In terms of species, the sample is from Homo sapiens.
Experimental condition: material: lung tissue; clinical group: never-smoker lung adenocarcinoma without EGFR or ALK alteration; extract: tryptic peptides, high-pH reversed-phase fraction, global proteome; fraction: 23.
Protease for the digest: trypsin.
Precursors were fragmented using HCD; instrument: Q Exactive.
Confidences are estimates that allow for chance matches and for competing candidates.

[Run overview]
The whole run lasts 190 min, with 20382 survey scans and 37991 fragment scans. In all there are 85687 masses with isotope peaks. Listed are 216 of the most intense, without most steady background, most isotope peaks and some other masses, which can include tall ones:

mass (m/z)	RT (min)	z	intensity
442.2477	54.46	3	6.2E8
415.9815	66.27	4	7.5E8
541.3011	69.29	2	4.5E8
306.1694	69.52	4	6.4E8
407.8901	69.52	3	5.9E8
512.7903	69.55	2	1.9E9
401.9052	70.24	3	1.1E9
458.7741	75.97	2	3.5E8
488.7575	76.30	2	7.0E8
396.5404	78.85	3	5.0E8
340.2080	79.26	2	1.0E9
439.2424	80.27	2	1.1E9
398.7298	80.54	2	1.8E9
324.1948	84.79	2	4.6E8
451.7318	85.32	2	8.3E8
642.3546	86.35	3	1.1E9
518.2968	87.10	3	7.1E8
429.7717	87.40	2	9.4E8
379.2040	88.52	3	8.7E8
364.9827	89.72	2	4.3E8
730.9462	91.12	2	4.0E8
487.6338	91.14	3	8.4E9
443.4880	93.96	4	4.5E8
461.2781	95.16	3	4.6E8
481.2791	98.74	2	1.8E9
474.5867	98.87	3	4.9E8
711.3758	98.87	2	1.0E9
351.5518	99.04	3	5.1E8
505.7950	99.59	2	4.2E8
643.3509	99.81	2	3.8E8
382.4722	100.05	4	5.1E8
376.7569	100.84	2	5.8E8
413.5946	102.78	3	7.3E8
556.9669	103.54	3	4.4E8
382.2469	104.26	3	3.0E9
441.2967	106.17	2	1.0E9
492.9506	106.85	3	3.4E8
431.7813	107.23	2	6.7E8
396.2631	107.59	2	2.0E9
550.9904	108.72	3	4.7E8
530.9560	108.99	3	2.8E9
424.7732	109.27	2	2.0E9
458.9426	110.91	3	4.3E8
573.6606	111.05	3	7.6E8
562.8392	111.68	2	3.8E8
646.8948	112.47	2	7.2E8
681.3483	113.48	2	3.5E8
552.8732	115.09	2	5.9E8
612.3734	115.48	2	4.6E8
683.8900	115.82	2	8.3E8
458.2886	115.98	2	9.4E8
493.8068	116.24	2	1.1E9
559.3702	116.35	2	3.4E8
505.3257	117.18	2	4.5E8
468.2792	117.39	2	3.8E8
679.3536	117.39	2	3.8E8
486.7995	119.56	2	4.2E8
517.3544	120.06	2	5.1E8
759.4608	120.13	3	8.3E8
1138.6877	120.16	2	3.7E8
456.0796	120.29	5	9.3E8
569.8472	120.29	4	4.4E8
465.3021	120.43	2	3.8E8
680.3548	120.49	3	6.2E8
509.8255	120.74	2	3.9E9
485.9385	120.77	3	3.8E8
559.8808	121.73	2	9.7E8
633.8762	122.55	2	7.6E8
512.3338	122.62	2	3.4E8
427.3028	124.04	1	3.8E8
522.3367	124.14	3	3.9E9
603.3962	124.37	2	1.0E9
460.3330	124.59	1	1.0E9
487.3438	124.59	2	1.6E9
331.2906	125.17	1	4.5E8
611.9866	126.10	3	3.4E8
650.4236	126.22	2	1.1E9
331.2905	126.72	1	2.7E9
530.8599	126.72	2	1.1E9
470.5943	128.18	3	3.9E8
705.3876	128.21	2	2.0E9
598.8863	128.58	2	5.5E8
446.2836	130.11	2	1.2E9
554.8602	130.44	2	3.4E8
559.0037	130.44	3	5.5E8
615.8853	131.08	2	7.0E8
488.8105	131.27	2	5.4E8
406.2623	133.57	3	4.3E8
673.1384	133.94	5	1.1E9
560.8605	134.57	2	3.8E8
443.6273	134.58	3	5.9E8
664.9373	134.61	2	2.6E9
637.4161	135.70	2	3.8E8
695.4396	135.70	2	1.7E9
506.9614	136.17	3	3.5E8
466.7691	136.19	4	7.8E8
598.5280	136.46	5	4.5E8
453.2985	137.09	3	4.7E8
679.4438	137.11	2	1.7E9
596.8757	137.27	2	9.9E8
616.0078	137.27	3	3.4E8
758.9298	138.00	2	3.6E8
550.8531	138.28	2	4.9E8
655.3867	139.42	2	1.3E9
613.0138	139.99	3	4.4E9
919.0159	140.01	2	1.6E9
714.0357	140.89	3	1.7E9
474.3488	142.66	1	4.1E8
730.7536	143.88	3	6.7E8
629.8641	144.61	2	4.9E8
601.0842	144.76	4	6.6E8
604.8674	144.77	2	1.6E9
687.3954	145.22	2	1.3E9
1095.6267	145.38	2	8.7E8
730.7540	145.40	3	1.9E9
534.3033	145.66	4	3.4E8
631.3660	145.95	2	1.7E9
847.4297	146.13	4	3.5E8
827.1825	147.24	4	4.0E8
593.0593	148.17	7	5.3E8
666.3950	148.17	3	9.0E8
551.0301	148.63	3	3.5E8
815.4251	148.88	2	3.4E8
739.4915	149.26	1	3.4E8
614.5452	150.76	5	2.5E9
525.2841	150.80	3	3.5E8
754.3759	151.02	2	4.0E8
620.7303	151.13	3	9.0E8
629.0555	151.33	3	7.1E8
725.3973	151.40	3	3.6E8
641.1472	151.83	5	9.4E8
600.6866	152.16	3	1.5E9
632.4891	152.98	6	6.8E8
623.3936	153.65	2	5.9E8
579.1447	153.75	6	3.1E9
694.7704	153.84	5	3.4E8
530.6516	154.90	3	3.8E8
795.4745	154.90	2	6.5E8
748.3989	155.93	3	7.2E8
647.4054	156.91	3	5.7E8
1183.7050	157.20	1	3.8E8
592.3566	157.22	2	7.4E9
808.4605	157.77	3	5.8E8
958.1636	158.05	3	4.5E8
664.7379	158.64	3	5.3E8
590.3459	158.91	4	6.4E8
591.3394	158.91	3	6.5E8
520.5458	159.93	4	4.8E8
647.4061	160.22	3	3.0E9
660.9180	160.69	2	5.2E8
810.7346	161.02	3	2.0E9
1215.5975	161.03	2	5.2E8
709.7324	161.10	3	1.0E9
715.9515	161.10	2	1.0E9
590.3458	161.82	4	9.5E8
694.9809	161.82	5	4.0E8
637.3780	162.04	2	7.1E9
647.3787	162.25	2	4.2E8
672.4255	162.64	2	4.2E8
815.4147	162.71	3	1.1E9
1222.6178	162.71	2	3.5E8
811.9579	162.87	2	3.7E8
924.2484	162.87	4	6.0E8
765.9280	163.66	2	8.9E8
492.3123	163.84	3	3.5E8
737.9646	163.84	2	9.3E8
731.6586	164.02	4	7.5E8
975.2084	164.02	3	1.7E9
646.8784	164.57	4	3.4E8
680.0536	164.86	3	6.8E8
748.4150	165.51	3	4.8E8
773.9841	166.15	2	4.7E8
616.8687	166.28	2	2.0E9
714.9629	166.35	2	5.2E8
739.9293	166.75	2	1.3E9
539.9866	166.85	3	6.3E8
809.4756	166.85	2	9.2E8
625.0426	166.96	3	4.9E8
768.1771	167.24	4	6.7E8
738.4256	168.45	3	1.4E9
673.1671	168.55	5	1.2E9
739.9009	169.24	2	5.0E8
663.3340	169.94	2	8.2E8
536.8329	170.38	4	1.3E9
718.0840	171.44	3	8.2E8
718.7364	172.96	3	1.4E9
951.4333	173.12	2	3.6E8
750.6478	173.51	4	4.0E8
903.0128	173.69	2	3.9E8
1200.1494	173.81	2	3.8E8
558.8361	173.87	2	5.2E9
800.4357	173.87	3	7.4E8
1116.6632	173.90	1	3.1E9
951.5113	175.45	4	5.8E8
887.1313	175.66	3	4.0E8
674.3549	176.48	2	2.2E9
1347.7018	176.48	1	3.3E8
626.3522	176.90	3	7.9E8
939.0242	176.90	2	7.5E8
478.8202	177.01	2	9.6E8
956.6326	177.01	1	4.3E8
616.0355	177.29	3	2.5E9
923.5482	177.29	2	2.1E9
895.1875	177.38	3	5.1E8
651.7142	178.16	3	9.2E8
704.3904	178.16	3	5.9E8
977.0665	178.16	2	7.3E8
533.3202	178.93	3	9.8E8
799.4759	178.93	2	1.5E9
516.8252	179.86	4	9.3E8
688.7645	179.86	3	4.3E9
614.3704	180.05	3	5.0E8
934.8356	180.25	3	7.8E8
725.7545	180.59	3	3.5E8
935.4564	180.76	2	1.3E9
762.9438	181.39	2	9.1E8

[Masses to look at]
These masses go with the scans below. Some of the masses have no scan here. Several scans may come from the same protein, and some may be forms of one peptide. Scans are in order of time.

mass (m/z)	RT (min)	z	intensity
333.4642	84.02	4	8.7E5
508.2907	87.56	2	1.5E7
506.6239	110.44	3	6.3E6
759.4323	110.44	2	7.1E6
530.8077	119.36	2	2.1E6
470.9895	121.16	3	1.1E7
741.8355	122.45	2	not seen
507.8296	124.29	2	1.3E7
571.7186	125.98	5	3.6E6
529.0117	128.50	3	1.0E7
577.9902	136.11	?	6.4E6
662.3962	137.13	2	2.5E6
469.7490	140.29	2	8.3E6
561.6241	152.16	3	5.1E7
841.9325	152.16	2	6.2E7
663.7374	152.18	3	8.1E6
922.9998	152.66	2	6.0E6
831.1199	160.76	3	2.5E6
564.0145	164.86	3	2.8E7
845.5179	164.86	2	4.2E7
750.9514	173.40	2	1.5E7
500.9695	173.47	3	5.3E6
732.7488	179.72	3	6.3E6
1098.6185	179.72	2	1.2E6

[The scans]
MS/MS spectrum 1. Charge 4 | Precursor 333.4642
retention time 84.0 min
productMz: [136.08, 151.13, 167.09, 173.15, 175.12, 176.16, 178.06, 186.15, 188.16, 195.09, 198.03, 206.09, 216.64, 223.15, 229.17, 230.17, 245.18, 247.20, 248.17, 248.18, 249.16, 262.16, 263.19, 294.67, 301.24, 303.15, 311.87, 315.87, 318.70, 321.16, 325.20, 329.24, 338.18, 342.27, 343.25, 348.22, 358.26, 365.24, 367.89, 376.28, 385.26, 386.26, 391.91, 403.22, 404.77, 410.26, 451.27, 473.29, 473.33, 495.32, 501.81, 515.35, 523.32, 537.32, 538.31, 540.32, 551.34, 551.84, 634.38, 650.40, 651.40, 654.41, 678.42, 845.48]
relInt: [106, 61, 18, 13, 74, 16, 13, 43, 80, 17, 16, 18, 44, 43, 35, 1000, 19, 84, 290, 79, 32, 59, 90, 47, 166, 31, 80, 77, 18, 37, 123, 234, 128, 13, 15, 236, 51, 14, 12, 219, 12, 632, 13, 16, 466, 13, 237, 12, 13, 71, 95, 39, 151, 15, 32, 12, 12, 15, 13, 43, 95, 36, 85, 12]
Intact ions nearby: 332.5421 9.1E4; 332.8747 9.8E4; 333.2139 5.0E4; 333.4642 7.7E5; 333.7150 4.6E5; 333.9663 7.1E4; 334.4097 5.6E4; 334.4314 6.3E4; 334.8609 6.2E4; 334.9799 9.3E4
Putative IDs:
1. [TMT6plex]-VGHIYRK[TMT6plex]: secure
Identified fragments:
136.08	imm Y
167.09	internal-GH-CO
195.09	internal-GH
230.17	whole tag
262.16	b3^2+
301.24	a1
315.87	y5^3+
318.70	b4^2+
329.24	b1
348.22	y3^2+
358.26	a2
376.28	y1
386.26	b2
404.77	y4^2+
473.29	y5^2+
495.32	a3
501.81	y6^2+
515.35	y2-NH3
523.32	b3
678.42	y3-NH3

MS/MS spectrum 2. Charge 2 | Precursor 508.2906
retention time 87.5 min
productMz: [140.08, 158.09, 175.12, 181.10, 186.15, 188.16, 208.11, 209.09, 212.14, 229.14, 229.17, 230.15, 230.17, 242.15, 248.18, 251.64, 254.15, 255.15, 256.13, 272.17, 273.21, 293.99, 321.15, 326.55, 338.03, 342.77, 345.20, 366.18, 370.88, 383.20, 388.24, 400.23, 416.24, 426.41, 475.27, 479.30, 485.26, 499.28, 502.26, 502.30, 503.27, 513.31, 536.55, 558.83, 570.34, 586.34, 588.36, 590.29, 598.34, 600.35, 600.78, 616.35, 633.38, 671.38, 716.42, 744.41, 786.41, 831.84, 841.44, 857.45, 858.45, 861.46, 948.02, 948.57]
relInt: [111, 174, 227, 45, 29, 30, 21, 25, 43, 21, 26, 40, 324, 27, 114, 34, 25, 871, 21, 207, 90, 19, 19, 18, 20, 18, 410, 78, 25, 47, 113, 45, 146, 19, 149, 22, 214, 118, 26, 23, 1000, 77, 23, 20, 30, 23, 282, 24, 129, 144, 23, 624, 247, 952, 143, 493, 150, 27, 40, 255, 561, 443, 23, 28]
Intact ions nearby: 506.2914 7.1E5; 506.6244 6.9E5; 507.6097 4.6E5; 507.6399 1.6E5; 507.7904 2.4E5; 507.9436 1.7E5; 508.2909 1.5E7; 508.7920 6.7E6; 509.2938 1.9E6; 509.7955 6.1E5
Putative IDs:
1. [TMT6plex]-DASLQPR: secure
Identified fragments:
158.09	y1-NH3
175.12	y1
230.17	whole tag
242.15	internal-LQ
255.15	y2-NH3
272.17	y2
345.20	b1
383.20	y3-NH3
388.24	a2
400.23	y3
416.24	b2
475.27	a3
485.26	b3-H2O
499.28	precursor-H2O^2+
503.27	b3
513.31	y4
588.36	a4
598.34	b4-H2O
600.35	y5
616.35	b4
671.38	y6
716.42	a5
744.41	b5

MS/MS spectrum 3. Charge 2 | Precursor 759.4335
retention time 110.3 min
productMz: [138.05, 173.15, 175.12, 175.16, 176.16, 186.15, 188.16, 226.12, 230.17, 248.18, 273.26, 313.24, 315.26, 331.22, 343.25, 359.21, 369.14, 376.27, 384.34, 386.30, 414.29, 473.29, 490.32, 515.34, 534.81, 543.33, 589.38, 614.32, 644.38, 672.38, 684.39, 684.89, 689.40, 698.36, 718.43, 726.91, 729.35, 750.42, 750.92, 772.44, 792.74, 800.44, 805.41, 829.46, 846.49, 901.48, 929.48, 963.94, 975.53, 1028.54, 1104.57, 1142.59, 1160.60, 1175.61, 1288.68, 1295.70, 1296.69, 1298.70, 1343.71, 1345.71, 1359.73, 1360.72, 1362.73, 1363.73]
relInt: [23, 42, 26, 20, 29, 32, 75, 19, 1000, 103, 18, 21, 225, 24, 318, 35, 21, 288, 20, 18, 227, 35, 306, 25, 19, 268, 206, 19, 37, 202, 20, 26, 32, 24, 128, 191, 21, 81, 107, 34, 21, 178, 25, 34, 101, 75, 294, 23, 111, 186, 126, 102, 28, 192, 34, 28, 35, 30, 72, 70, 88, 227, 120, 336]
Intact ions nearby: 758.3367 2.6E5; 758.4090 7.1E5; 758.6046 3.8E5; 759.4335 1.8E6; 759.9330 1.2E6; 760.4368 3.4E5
Putative IDs:
1. [TMT6plex]-LAEEQEVNK[TMT6plex]: secure
Identified fragments:
230.17	whole tag
315.26	a1
343.25	b1
376.27	y1
386.30	a2
414.29	b2
473.29	y2-NH3
490.32	y2
515.34	a3
543.33	b3
589.38	y3
644.38	a4
672.38	b4
718.43	y4
750.42	precursor-H2O^2+
750.92	precursor-NH3^2+
772.44	a5
800.44	b5
829.46	y5-NH3
846.49	y5
901.48	a6
929.48	b6
975.53	y6
1028.54	b7
1104.57	y7
1142.59	b8
1175.61	y8

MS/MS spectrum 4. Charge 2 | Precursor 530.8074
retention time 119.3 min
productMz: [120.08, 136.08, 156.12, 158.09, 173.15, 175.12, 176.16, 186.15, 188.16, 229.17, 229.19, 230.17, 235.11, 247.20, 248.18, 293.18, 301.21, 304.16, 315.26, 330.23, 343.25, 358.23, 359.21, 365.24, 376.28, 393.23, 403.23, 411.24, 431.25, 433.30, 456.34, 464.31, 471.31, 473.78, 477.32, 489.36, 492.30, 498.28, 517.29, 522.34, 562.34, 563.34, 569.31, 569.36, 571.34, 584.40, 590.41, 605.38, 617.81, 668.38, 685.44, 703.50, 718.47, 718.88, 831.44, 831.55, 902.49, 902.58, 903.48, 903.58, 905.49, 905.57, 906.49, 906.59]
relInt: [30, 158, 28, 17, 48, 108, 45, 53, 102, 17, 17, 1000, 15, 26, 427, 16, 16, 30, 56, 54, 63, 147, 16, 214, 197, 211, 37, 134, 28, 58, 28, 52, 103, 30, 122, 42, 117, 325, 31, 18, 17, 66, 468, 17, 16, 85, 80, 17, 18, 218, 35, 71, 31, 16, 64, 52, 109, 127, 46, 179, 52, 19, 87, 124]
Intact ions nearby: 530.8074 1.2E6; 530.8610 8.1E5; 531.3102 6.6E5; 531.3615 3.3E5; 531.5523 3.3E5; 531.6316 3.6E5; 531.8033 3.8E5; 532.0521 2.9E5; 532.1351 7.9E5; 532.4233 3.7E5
Putative IDs:
1. [TMT6plex]-YVAHVSR: outside chance
Identified fragments:
136.08	imm Y
158.09	y1-NH3
175.12	y1
230.17	whole tag
365.24	a1
393.23	b1
464.31	a2
492.30	b2
498.28	y4
563.34	b3
569.31	y5
668.38	y6

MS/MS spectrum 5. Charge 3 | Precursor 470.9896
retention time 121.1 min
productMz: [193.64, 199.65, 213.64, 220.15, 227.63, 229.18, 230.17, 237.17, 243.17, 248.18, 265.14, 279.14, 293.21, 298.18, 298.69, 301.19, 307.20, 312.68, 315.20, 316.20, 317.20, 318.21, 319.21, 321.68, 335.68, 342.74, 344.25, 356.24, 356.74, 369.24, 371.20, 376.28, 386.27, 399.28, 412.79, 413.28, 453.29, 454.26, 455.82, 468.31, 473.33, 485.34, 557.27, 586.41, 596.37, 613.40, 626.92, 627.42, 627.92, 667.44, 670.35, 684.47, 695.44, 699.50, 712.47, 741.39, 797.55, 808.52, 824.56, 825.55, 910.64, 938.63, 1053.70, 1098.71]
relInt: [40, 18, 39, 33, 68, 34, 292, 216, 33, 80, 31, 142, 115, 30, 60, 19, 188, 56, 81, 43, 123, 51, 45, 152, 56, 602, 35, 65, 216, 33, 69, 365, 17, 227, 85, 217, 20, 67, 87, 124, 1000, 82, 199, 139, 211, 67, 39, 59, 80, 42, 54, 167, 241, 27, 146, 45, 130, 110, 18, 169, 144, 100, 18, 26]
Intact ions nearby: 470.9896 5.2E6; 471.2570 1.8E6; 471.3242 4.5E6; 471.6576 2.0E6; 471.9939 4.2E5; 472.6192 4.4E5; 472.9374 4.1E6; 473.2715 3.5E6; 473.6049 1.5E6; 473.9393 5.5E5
Putative IDs:
1. [TMT6plex]-RVQVILPK[TMT6plex]: secure
Identified fragments:
193.64	b1^2+
230.17	whole tag
237.17	y2^2+
243.17	b2^2+
298.69	b3-NH3^2+
307.20	b3^2+
356.74	b4^2+
376.28	y1
386.27	b1
413.28	b5^2+
468.31	b2-NH3
473.33	y2
485.34	b2
586.41	y3
596.37	b3-NH3
613.40	b3
684.47	a4
695.44	b4-NH3
699.50	y4
712.47	b4
797.55	a5
808.52	b5-NH3
825.55	b5
910.64	a6
938.63	b6

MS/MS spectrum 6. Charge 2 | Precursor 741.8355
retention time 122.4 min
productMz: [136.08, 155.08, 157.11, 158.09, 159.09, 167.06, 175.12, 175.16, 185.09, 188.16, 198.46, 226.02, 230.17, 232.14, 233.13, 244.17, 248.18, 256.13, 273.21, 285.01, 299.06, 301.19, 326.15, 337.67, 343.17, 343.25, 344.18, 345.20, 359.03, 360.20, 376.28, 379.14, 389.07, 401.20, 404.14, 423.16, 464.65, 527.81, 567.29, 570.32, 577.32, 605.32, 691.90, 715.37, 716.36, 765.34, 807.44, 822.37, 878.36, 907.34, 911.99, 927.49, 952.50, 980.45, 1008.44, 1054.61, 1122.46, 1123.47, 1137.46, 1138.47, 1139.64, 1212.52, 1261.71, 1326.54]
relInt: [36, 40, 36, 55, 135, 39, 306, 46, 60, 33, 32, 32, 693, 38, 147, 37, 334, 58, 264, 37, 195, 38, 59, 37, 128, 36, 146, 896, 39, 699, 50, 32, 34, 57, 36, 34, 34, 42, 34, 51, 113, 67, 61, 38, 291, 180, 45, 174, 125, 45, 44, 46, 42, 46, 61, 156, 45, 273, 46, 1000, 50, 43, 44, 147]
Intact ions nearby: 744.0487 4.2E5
Putative IDs:
1. [TMT6plex]-DPYC[Carbamidomethyl]GWDQGR: secure
Identified fragments:
136.08	imm Y
157.11	y1-H2O
158.09	y1-NH3
159.09	imm W
175.12	y1
230.17	whole tag
232.14	y2
343.17	y3-NH3
345.20	b1
360.20	y3
404.14	internal-C[Carbamidomethyl]GW
577.32	a3
605.32	b3
765.34	b4
822.37	b5
878.36	y7
980.45	a6
1008.44	b6
1123.47	b7
1138.47	y9

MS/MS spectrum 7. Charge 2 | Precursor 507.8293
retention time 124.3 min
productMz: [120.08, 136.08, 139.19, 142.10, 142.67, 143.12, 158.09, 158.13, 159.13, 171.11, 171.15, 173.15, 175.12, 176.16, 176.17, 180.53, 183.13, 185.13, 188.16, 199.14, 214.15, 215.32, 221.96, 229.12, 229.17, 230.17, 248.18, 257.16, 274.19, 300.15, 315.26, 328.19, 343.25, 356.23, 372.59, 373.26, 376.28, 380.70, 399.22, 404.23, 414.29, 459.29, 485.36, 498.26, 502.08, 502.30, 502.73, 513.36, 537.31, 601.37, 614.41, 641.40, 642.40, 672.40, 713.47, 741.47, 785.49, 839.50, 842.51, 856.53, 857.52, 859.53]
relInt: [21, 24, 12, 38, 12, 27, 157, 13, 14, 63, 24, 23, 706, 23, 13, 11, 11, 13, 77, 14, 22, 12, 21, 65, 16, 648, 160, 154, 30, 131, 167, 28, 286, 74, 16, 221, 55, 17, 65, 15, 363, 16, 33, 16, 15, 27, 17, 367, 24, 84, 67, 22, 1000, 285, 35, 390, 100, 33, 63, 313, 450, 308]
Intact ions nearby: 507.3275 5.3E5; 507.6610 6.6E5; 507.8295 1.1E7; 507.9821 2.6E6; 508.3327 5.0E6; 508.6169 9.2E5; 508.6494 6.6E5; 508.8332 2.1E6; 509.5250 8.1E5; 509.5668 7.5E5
Putative IDs:
1. [TMT6plex]-IAVEVVR: secure
Identified fragments:
143.12	internal-AV-CO
158.09	y1-NH3
171.11	internal-AV
171.15	internal-VV-CO
175.12	y1
199.14	internal-VV
229.12	internal-VE
230.17	whole tag
257.16	y2-NH3
274.19	y2
300.15	internal-AVE
315.26	a1
328.19	internal-VEV
343.25	b1
356.23	y3-NH3
373.26	y3
399.22	internal-AVEV
414.29	b2
485.36	a3
502.30	y4
513.36	b3
601.37	y5
614.41	a4
642.40	b4
672.40	y6
713.47	a5
741.47	b5

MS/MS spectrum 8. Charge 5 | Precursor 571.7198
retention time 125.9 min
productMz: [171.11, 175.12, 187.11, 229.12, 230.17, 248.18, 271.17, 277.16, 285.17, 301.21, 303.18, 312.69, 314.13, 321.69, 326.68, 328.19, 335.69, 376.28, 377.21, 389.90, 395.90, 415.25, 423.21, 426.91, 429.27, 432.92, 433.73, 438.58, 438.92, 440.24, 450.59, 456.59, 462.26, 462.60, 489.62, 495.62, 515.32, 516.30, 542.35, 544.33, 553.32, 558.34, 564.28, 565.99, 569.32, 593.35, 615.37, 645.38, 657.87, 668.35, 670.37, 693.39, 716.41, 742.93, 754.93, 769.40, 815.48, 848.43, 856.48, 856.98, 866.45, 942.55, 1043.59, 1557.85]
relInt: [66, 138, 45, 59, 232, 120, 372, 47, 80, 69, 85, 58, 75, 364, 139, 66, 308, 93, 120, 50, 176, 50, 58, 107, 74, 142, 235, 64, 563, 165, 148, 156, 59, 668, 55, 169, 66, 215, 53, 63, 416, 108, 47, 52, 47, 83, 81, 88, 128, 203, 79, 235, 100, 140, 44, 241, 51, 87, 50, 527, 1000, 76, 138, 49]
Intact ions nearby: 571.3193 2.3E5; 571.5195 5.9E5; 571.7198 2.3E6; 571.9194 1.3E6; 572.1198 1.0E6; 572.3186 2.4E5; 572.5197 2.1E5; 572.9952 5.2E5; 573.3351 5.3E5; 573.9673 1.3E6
Putative IDs:
1. [TMT6plex]-AGGM[Oxidation]ATTGK[TMT6plex]EAVLDVIPTDIHQR: probable
Identified fragments:
175.12	y1
230.17	whole tag
277.16	y4^2+
285.17	y2-H2O
301.21	b1
303.18	y2
314.13	internal-PTD
328.19	internal-VLD
415.25	b3
423.21	y3-NH3
433.73	y7^2+
440.24	y3
544.33	internal-GK[TMT6plex]E
553.32	y4
558.34	internal-K[TMT6plex]EA
564.28	internal-PTDIH
569.32	b5-CH4SO
615.37	internal-GK[TMT6plex]EA
645.38	internal-TGK[TMT6plex]E
668.35	y5
670.37	b6-CH4SO
769.40	y6
848.43	y7-H2O
866.45	y7
1043.59	b17^2+

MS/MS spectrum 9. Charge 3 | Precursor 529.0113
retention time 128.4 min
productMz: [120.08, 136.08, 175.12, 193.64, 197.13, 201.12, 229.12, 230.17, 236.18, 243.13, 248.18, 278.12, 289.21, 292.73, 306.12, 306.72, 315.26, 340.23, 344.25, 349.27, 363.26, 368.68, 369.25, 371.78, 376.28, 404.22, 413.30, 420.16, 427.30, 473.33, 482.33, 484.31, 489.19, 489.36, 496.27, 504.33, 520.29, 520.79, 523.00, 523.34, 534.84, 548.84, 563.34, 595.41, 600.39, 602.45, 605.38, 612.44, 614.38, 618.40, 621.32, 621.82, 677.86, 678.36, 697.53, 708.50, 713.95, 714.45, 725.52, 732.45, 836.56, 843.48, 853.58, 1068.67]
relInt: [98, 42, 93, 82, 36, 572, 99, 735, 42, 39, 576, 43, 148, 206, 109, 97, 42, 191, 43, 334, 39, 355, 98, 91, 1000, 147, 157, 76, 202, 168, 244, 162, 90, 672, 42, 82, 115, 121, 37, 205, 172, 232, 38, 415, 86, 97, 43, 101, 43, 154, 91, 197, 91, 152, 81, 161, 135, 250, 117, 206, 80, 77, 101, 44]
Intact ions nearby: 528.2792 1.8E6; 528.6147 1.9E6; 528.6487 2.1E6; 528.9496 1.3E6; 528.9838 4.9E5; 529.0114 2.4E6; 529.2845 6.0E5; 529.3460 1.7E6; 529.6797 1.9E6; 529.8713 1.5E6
Putative IDs:
1. [TMT6plex]-RLLLQNELK[TMT6plex]: secure
Identified fragments:
193.64	b1^2+
230.17	whole tag
243.13	internal-EL
306.72	b3^2+
363.26	b4^2+
376.28	y1
427.30	b5^2+
482.33	b2-NH3
484.31	b6^2+
489.36	y2
523.00	precursor-H2O^3+
523.34	precursor-NH3^3+
534.84	y7-H2O^2+
548.84	b7^2+
595.41	b3-NH3
600.39	y3-H2O
605.38	b8^2+
612.44	b3
618.40	y3
697.53	a4
708.50	b4-NH3
725.52	b4
732.45	y4
836.56	b5-NH3
843.48	y5-NH3
853.58	b5
1068.67	y7-H2O

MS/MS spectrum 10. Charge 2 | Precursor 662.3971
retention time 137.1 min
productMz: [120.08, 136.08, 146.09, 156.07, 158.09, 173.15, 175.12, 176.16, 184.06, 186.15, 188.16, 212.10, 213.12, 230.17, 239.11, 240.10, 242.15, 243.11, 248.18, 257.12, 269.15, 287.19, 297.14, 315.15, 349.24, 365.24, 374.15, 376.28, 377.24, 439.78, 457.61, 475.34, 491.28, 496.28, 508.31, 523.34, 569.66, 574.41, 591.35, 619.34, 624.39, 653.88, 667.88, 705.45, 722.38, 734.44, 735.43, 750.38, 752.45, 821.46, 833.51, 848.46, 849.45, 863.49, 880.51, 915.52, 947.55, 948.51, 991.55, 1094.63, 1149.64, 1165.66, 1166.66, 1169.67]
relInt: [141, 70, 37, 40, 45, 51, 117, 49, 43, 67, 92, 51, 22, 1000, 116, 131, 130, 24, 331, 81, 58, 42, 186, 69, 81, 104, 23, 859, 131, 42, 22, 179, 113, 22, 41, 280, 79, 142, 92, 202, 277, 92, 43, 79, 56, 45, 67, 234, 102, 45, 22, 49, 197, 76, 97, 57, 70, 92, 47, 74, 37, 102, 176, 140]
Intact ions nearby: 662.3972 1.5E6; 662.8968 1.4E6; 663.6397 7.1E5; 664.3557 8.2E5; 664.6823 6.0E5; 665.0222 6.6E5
Putative IDs:
1. [TMT6plex]-FNQMVVK[TMT6plex]: secure
Identified fragments:
120.08	imm F
230.17	whole tag
349.24	a1
374.15	internal-NQM
376.28	y1
377.24	b1
475.34	y2
491.28	b2
574.41	y3
591.35	a3
619.34	b3
653.88	precursor-NH3^2+
705.45	y4
722.38	a4
750.38	b4
821.46	a5
833.51	y5
849.45	b5
947.55	y6
948.51	b6

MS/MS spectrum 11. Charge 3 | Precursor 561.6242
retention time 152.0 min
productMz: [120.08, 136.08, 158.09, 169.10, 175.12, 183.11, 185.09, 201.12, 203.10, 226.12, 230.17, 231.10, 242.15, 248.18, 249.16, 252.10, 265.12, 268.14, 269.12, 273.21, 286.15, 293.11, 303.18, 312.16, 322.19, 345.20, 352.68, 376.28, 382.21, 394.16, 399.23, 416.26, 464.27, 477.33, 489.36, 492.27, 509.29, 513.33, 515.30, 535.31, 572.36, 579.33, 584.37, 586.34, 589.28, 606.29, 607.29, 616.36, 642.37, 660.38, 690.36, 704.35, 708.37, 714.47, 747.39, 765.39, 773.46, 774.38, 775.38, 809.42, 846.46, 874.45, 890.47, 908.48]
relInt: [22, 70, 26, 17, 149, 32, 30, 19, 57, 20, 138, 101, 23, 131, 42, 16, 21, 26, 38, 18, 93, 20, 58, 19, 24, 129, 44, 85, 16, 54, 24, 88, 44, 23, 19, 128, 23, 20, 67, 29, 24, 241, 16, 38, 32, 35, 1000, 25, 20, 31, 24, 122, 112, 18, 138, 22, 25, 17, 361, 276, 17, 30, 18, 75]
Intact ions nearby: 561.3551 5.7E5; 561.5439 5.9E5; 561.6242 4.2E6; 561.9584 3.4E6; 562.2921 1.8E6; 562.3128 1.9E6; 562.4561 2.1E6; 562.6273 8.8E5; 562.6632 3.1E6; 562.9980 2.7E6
Putative IDs:
1. [TMT6plex]-DFDPAVTEYIQR: secure
Identified fragments:
120.08	imm F
136.08	imm Y
158.09	y1-NH3
169.10	internal-PA
175.12	y1
183.11	internal-VT-H2O
201.12	internal-VT
203.10	internal-TE-CO
230.17	whole tag
231.10	internal-TE
242.15	internal-IQ
265.12	internal-EY-CO
286.15	y2-NH3
293.11	internal-EY
303.18	y2
345.20	b1
394.16	internal-TEY
399.23	y3-NH3
416.26	y3
464.27	a2
492.27	b2
579.33	y4
589.28	b3-H2O
607.29	b3
690.36	y5-H2O
704.35	b4
708.37	y5
747.39	a5
775.38	b5
809.42	y6
846.46	a6
874.45	b6
890.47	y7-H2O
908.48	y7

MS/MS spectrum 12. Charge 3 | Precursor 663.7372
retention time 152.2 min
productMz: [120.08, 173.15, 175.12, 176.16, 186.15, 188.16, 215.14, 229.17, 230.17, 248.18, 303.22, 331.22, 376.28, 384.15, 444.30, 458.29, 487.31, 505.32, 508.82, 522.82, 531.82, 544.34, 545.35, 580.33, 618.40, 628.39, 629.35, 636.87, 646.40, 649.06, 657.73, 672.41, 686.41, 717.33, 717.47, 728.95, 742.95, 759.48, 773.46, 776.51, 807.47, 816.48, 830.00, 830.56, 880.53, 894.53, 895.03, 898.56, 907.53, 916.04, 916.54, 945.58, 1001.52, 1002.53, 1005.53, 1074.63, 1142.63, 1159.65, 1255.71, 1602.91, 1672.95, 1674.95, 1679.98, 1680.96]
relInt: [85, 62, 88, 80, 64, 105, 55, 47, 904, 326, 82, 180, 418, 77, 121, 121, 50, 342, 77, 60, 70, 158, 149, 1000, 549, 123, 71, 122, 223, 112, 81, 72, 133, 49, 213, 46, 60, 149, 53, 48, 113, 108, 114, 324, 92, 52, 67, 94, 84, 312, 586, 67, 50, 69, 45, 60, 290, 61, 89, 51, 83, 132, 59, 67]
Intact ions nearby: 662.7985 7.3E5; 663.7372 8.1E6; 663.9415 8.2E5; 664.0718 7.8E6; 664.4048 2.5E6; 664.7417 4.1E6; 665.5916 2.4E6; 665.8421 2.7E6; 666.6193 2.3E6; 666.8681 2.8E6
Putative IDs:
1. [TMT6plex]-TLTTLREDLVLEK[TMT6plex]: secure
Identified fragments:
215.14	internal-LT
230.17	whole tag
303.22	a1
331.22	b1
376.28	y1
444.30	b2
458.29	b6^2+
487.31	y2-H2O
505.32	y2
522.82	b7^2+
545.35	b3
580.33	b8^2+
618.40	y3
628.39	b4-H2O
636.87	b9^2+
646.40	b4
657.73	precursor-H2O^3+
672.41	y9^2+
686.41	b10^2+
717.47	y4
742.95	b11^2+
759.48	b5
773.46	y11^2+
807.47	b12^2+
830.00	y12^2+
830.56	y5
898.56	b6-NH3
945.58	y6
1074.63	y7
1142.63	b8-NH3
1159.65	b8
1255.71	b9-NH3

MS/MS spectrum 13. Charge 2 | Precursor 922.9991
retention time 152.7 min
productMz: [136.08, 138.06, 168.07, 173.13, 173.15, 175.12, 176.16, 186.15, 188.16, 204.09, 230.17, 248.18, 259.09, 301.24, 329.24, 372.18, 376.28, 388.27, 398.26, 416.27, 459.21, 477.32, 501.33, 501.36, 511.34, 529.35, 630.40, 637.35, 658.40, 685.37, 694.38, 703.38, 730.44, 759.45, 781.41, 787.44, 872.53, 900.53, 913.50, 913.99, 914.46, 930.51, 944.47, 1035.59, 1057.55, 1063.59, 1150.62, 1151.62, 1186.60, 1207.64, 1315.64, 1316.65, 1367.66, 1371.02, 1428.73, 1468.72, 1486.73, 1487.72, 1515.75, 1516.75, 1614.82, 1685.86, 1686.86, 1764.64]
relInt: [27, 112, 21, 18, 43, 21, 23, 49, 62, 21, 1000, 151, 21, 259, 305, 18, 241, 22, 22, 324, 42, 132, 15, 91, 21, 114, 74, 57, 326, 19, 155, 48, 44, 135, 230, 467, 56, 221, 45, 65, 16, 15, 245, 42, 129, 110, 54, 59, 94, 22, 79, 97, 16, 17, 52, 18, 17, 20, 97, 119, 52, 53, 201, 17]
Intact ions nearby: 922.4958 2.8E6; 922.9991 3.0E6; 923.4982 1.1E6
Putative IDs: not identified

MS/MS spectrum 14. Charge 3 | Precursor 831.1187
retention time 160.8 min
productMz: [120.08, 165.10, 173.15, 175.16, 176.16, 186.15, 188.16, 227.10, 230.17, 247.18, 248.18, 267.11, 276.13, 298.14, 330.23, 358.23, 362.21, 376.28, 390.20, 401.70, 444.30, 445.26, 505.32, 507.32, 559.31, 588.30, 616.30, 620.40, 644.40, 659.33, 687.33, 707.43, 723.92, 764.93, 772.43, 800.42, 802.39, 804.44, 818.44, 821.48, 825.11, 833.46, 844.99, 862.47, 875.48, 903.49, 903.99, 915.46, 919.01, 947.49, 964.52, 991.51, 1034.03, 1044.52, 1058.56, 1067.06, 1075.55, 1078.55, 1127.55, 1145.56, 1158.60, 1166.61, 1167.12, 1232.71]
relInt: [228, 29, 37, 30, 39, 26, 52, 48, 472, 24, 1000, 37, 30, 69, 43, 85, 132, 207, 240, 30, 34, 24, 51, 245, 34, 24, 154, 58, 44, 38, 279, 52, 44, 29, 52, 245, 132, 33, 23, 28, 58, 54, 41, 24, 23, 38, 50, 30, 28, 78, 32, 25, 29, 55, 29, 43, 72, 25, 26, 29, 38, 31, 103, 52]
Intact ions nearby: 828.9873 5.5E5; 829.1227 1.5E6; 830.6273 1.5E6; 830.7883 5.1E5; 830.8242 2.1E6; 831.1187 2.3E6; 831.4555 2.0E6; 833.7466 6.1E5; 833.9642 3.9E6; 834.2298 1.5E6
Putative IDs:
1. [TMT6plex]-QSNQDLETLSEELIREK[TMT6plex] as its M+1 isotope: secure
Identified fragments:
230.17	whole tag
330.23	a1
358.23	b1
376.28	y1
444.30	y5^2+
445.26	b2
505.32	y2
559.31	b3
644.40	y3-NH3
723.92	y10^2+
802.39	b5
825.11	precursor-NH3^3+
844.99	y12^2+
915.46	b6
1044.52	b7
1058.56	y16-NH3^2+
1067.06	y16^2+
1127.55	b8-H2O
1145.56	b8
1232.71	y8

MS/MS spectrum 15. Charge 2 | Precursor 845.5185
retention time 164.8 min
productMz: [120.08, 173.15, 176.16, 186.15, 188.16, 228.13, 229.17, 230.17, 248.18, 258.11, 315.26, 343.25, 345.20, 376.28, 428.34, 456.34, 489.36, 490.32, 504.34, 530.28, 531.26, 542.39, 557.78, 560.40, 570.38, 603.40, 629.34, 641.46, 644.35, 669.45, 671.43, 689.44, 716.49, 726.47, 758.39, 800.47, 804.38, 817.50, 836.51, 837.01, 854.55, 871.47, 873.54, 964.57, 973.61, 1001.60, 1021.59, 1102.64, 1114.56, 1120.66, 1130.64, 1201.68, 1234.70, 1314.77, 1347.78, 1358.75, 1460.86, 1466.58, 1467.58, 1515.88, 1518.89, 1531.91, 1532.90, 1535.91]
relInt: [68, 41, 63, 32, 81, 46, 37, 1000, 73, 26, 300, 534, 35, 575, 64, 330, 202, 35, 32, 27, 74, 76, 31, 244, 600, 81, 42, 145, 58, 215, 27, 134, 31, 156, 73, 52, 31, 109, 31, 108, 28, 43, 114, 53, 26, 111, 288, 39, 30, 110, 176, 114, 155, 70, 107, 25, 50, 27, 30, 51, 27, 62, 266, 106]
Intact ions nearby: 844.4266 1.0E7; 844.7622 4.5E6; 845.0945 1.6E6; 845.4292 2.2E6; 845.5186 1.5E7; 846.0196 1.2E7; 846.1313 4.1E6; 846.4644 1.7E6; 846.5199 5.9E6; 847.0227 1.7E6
Putative IDs:
1. [TMT6plex]-LLNVGFQEALK[TMT6plex]: secure
Identified fragments:
120.08	imm F
228.13	internal-LN
230.17	whole tag
258.11	internal-QE
315.26	a1
343.25	b1
376.28	y1
428.34	a2
456.34	b2
489.36	y2
542.39	a3
560.40	y3
570.38	b3
641.46	a4
669.45	b4
671.43	y4-H2O
689.44	y4
726.47	b5
800.47	y5-NH3
817.50	y5
836.51	precursor-H2O^2+
837.01	precursor-NH3^2+
873.54	b6
964.57	y6
973.61	a7
1001.60	b7
1021.59	y7
1102.64	y8-H2O
1120.66	y8
1130.64	b8
1201.68	b9
1234.70	y9
1314.77	b10
1347.78	y10

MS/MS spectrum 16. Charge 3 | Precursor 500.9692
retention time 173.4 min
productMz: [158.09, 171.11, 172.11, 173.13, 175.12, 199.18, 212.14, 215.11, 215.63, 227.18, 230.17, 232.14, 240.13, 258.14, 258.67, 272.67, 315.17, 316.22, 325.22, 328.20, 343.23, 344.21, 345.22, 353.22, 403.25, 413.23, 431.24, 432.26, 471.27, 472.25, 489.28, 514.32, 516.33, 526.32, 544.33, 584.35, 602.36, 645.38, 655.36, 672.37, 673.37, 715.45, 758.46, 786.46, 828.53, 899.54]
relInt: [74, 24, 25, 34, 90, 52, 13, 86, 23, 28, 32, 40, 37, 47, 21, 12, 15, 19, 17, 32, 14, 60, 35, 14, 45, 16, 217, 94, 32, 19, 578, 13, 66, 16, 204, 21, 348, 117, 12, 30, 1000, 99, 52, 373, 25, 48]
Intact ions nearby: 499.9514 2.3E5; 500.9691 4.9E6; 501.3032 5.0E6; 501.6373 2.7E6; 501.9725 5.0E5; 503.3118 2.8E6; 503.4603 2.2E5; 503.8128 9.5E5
Putative IDs:
1. [TMT6plex]-NSLEILLGSIGR: secure
Identified fragments:
158.09	y1-NH3
171.11	internal-LG
175.12	y1
199.18	internal-IL-CO
215.11	y2-NH3
227.18	internal-IL
230.17	whole tag
232.14	y2
240.13	internal-LGS-H2O
258.14	internal-LGS
315.17	internal-GSIG
316.22	a1
328.20	y3-NH3
344.21	b1
345.22	y3
403.25	a2
413.23	b2-H2O
431.24	b2
432.26	y4
471.27	y5-H2O
472.25	y5-NH3
489.28	y5
516.33	a3
526.32	b3-H2O
544.33	b3
584.35	y6-H2O
602.36	y6
645.38	a4
655.36	b4-H2O
673.37	b4
715.45	y7
758.46	a5
786.46	b5
828.53	y8
899.54	b6

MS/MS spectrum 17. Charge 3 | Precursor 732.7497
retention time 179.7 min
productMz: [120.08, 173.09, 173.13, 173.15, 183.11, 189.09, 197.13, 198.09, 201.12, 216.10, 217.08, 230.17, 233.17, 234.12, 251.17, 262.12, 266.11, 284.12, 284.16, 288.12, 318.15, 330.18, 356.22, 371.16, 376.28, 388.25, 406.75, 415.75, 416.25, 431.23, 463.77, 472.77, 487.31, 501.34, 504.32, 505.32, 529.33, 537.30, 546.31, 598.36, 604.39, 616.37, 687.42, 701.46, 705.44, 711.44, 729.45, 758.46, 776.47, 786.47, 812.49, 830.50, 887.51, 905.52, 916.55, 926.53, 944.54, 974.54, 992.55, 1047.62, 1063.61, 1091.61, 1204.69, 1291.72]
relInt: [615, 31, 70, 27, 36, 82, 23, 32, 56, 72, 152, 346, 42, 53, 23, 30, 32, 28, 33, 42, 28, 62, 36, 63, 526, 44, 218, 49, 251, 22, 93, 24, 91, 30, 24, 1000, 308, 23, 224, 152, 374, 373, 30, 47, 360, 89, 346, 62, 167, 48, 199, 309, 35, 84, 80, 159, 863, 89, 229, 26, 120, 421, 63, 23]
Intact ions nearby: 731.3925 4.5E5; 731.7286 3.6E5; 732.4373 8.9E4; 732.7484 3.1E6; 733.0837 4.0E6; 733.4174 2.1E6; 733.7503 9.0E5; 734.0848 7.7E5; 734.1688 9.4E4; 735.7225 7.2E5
Putative IDs:
1. [TMT6plex]-WISLTNFISEATVEK[TMT6plex]: secure
Identified fragments:
120.08	imm F
173.09	internal-AT
173.13	internal-IS-CO
183.11	internal-IS-H2O
189.09	internal-SE-CO
198.09	internal-TN-H2O
201.12	internal-IS
216.10	internal-TN
217.08	internal-SE
230.17	whole tag
234.12	internal-NF-CO
262.12	internal-NF
288.12	internal-SEA
376.28	y1
388.25	a1
416.25	b1
487.31	y2-H2O
501.34	a2
505.32	y2
529.33	b2
598.36	b3-H2O
604.39	y3
616.37	b3
687.42	y4-H2O
701.46	a4
705.44	y4
711.44	b4-H2O
729.45	b4
758.46	y5-H2O
776.47	y5
812.49	b5-H2O
830.50	b5
887.51	y6-H2O
905.52	y6
916.55	a6
926.53	b6-H2O
944.54	b6
974.54	y7-H2O
992.55	y7
1063.61	a7
1091.61	b7
1204.69	b8
1291.72	b9

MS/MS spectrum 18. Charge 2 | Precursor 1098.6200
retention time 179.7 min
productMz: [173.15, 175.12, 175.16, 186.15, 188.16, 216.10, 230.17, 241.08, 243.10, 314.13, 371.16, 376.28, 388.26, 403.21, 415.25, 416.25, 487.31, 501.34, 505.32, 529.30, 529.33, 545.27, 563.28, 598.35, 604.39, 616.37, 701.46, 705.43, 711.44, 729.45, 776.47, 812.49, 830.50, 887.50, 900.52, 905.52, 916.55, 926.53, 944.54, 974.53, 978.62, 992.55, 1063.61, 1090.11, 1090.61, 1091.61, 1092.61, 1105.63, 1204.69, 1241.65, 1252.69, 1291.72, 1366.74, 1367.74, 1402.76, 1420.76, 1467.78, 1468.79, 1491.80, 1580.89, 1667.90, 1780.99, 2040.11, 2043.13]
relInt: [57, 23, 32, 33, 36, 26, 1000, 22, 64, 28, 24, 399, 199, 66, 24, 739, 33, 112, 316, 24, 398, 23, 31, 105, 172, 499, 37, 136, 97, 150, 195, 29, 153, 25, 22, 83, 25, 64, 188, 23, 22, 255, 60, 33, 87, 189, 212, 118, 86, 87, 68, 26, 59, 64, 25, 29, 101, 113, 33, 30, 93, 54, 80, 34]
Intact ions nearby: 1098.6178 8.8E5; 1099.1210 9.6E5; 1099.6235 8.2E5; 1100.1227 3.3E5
The same neutral mass as scan 17, at another charge and at about the same time. Recurring here: scan 17's b9, y1, y2, y3, y4, y5, y6 and y7.
Putative IDs:
1. [TMT6plex]-WISLTNFISEATVEK[TMT6plex]: secure
Identified fragments:
216.10	internal-TN
230.17	whole tag
376.28	y1
388.26	a1
416.25	b1
487.31	y2-H2O
501.34	a2
505.32	y2
529.33	b2
598.35	b3-H2O
604.39	y3
616.37	b3
701.46	a4
705.43	y4
711.44	b4-H2O
729.45	b4
776.47	y5
812.49	b5-H2O
830.50	b5
887.50	y6-H2O
905.52	y6
926.53	b6-H2O
944.54	b6
974.53	y7-H2O
992.55	y7
1063.61	a7
1090.11	precursor-NH3^2+
1091.61	b7
1092.61	b7 isotope
1105.63	y8
1204.69	b8
1252.69	y9
1291.72	b9
1366.74	y10
1367.74	y10 isotope
1402.76	b10-H2O
1420.76	b10
1467.78	y11
1468.79	y11 isotope
1491.80	b11
1667.90	y13
1780.99	y14

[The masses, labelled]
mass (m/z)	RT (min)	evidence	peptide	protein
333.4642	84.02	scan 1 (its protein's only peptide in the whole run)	[TMT6plex]-VGHIYRK[TMT6plex]	GALNT10 (or a close relative) (rests on one peptide)
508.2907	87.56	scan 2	[TMT6plex]-DASLQPR	RNF114
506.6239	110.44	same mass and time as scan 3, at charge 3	[TMT6plex]-LAEEQEVNK[TMT6plex]	SH3BP1 (or a close relative)
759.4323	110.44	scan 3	[TMT6plex]-LAEEQEVNK[TMT6plex]	SH3BP1 (or a close relative)
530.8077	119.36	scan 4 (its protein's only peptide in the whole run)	[TMT6plex]-YVAHVSR (only a guess)	CNPPD1, if the peptide is right (rests on one peptide)
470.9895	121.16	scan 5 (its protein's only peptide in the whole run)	[TMT6plex]-RVQVILPK[TMT6plex]	SERPINE2 (rests on one peptide)
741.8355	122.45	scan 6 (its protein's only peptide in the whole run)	[TMT6plex]-DPYC[Carbamidomethyl]GWDQGR	SEMA7A (rests on one peptide)
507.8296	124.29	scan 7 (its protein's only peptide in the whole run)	[TMT6plex]-IAVEVVR	NUBPL (rests on one peptide)
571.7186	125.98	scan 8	[TMT6plex]-AGGM[Oxidation]ATTGK[TMT6plex]EAVLDVIPTDIHQR	FBP1
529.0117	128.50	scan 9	[TMT6plex]-RLLLQNELK[TMT6plex]	ROCK1
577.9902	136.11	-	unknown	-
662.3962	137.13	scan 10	[TMT6plex]-FNQMVVK[TMT6plex]	ROCK1
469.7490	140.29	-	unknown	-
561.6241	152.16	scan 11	[TMT6plex]-DFDPAVTEYIQR	FBP1
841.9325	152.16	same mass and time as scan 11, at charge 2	[TMT6plex]-DFDPAVTEYIQR	FBP1
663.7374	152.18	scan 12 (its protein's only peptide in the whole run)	[TMT6plex]-TLTTLREDLVLEK[TMT6plex]	CCDC88C (rests on one peptide)
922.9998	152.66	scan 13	unknown	-
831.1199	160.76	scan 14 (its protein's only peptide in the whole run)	[TMT6plex]-QSNQDLETLSEELIREK[TMT6plex] as its M+1 isotope	CCDC88C (rests on one peptide)
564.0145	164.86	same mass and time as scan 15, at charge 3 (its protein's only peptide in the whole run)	[TMT6plex]-LLNVGFQEALK[TMT6plex]	B4GALT1 (rests on one peptide)
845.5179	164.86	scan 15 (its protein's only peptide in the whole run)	[TMT6plex]-LLNVGFQEALK[TMT6plex]	B4GALT1 (rests on one peptide)
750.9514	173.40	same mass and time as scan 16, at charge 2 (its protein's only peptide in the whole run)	[TMT6plex]-NSLEILLGSIGR	COMMD3 (rests on one peptide)
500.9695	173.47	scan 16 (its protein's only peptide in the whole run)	[TMT6plex]-NSLEILLGSIGR	COMMD3 (rests on one peptide)
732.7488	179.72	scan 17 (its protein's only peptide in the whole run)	[TMT6plex]-WISLTNFISEATVEK[TMT6plex]	AAR2 (rests on one peptide)
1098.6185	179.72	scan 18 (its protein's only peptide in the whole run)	[TMT6plex]-WISLTNFISEATVEK[TMT6plex]	AAR2 (rests on one peptide)

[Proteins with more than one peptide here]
- Scans 8 and 11: 2 peptides of Fructose-1,6-bisphosphatase 1 (FBP1, P09467). These scans cover residues 219-230 and 292-314 of its 338 residues.
- Scans 9 and 10: 2 peptides of Rho-associated protein kinase 1 (ROCK1, Q13464). These scans cover residues 783-791 and 1048-1054 of its 1354 residues.
- Scans 12 and 14: 2 peptides of Protein Daple (CCDC88C, Q9P219). These scans cover residues 522-538 and 906-918 of its 2028 residues.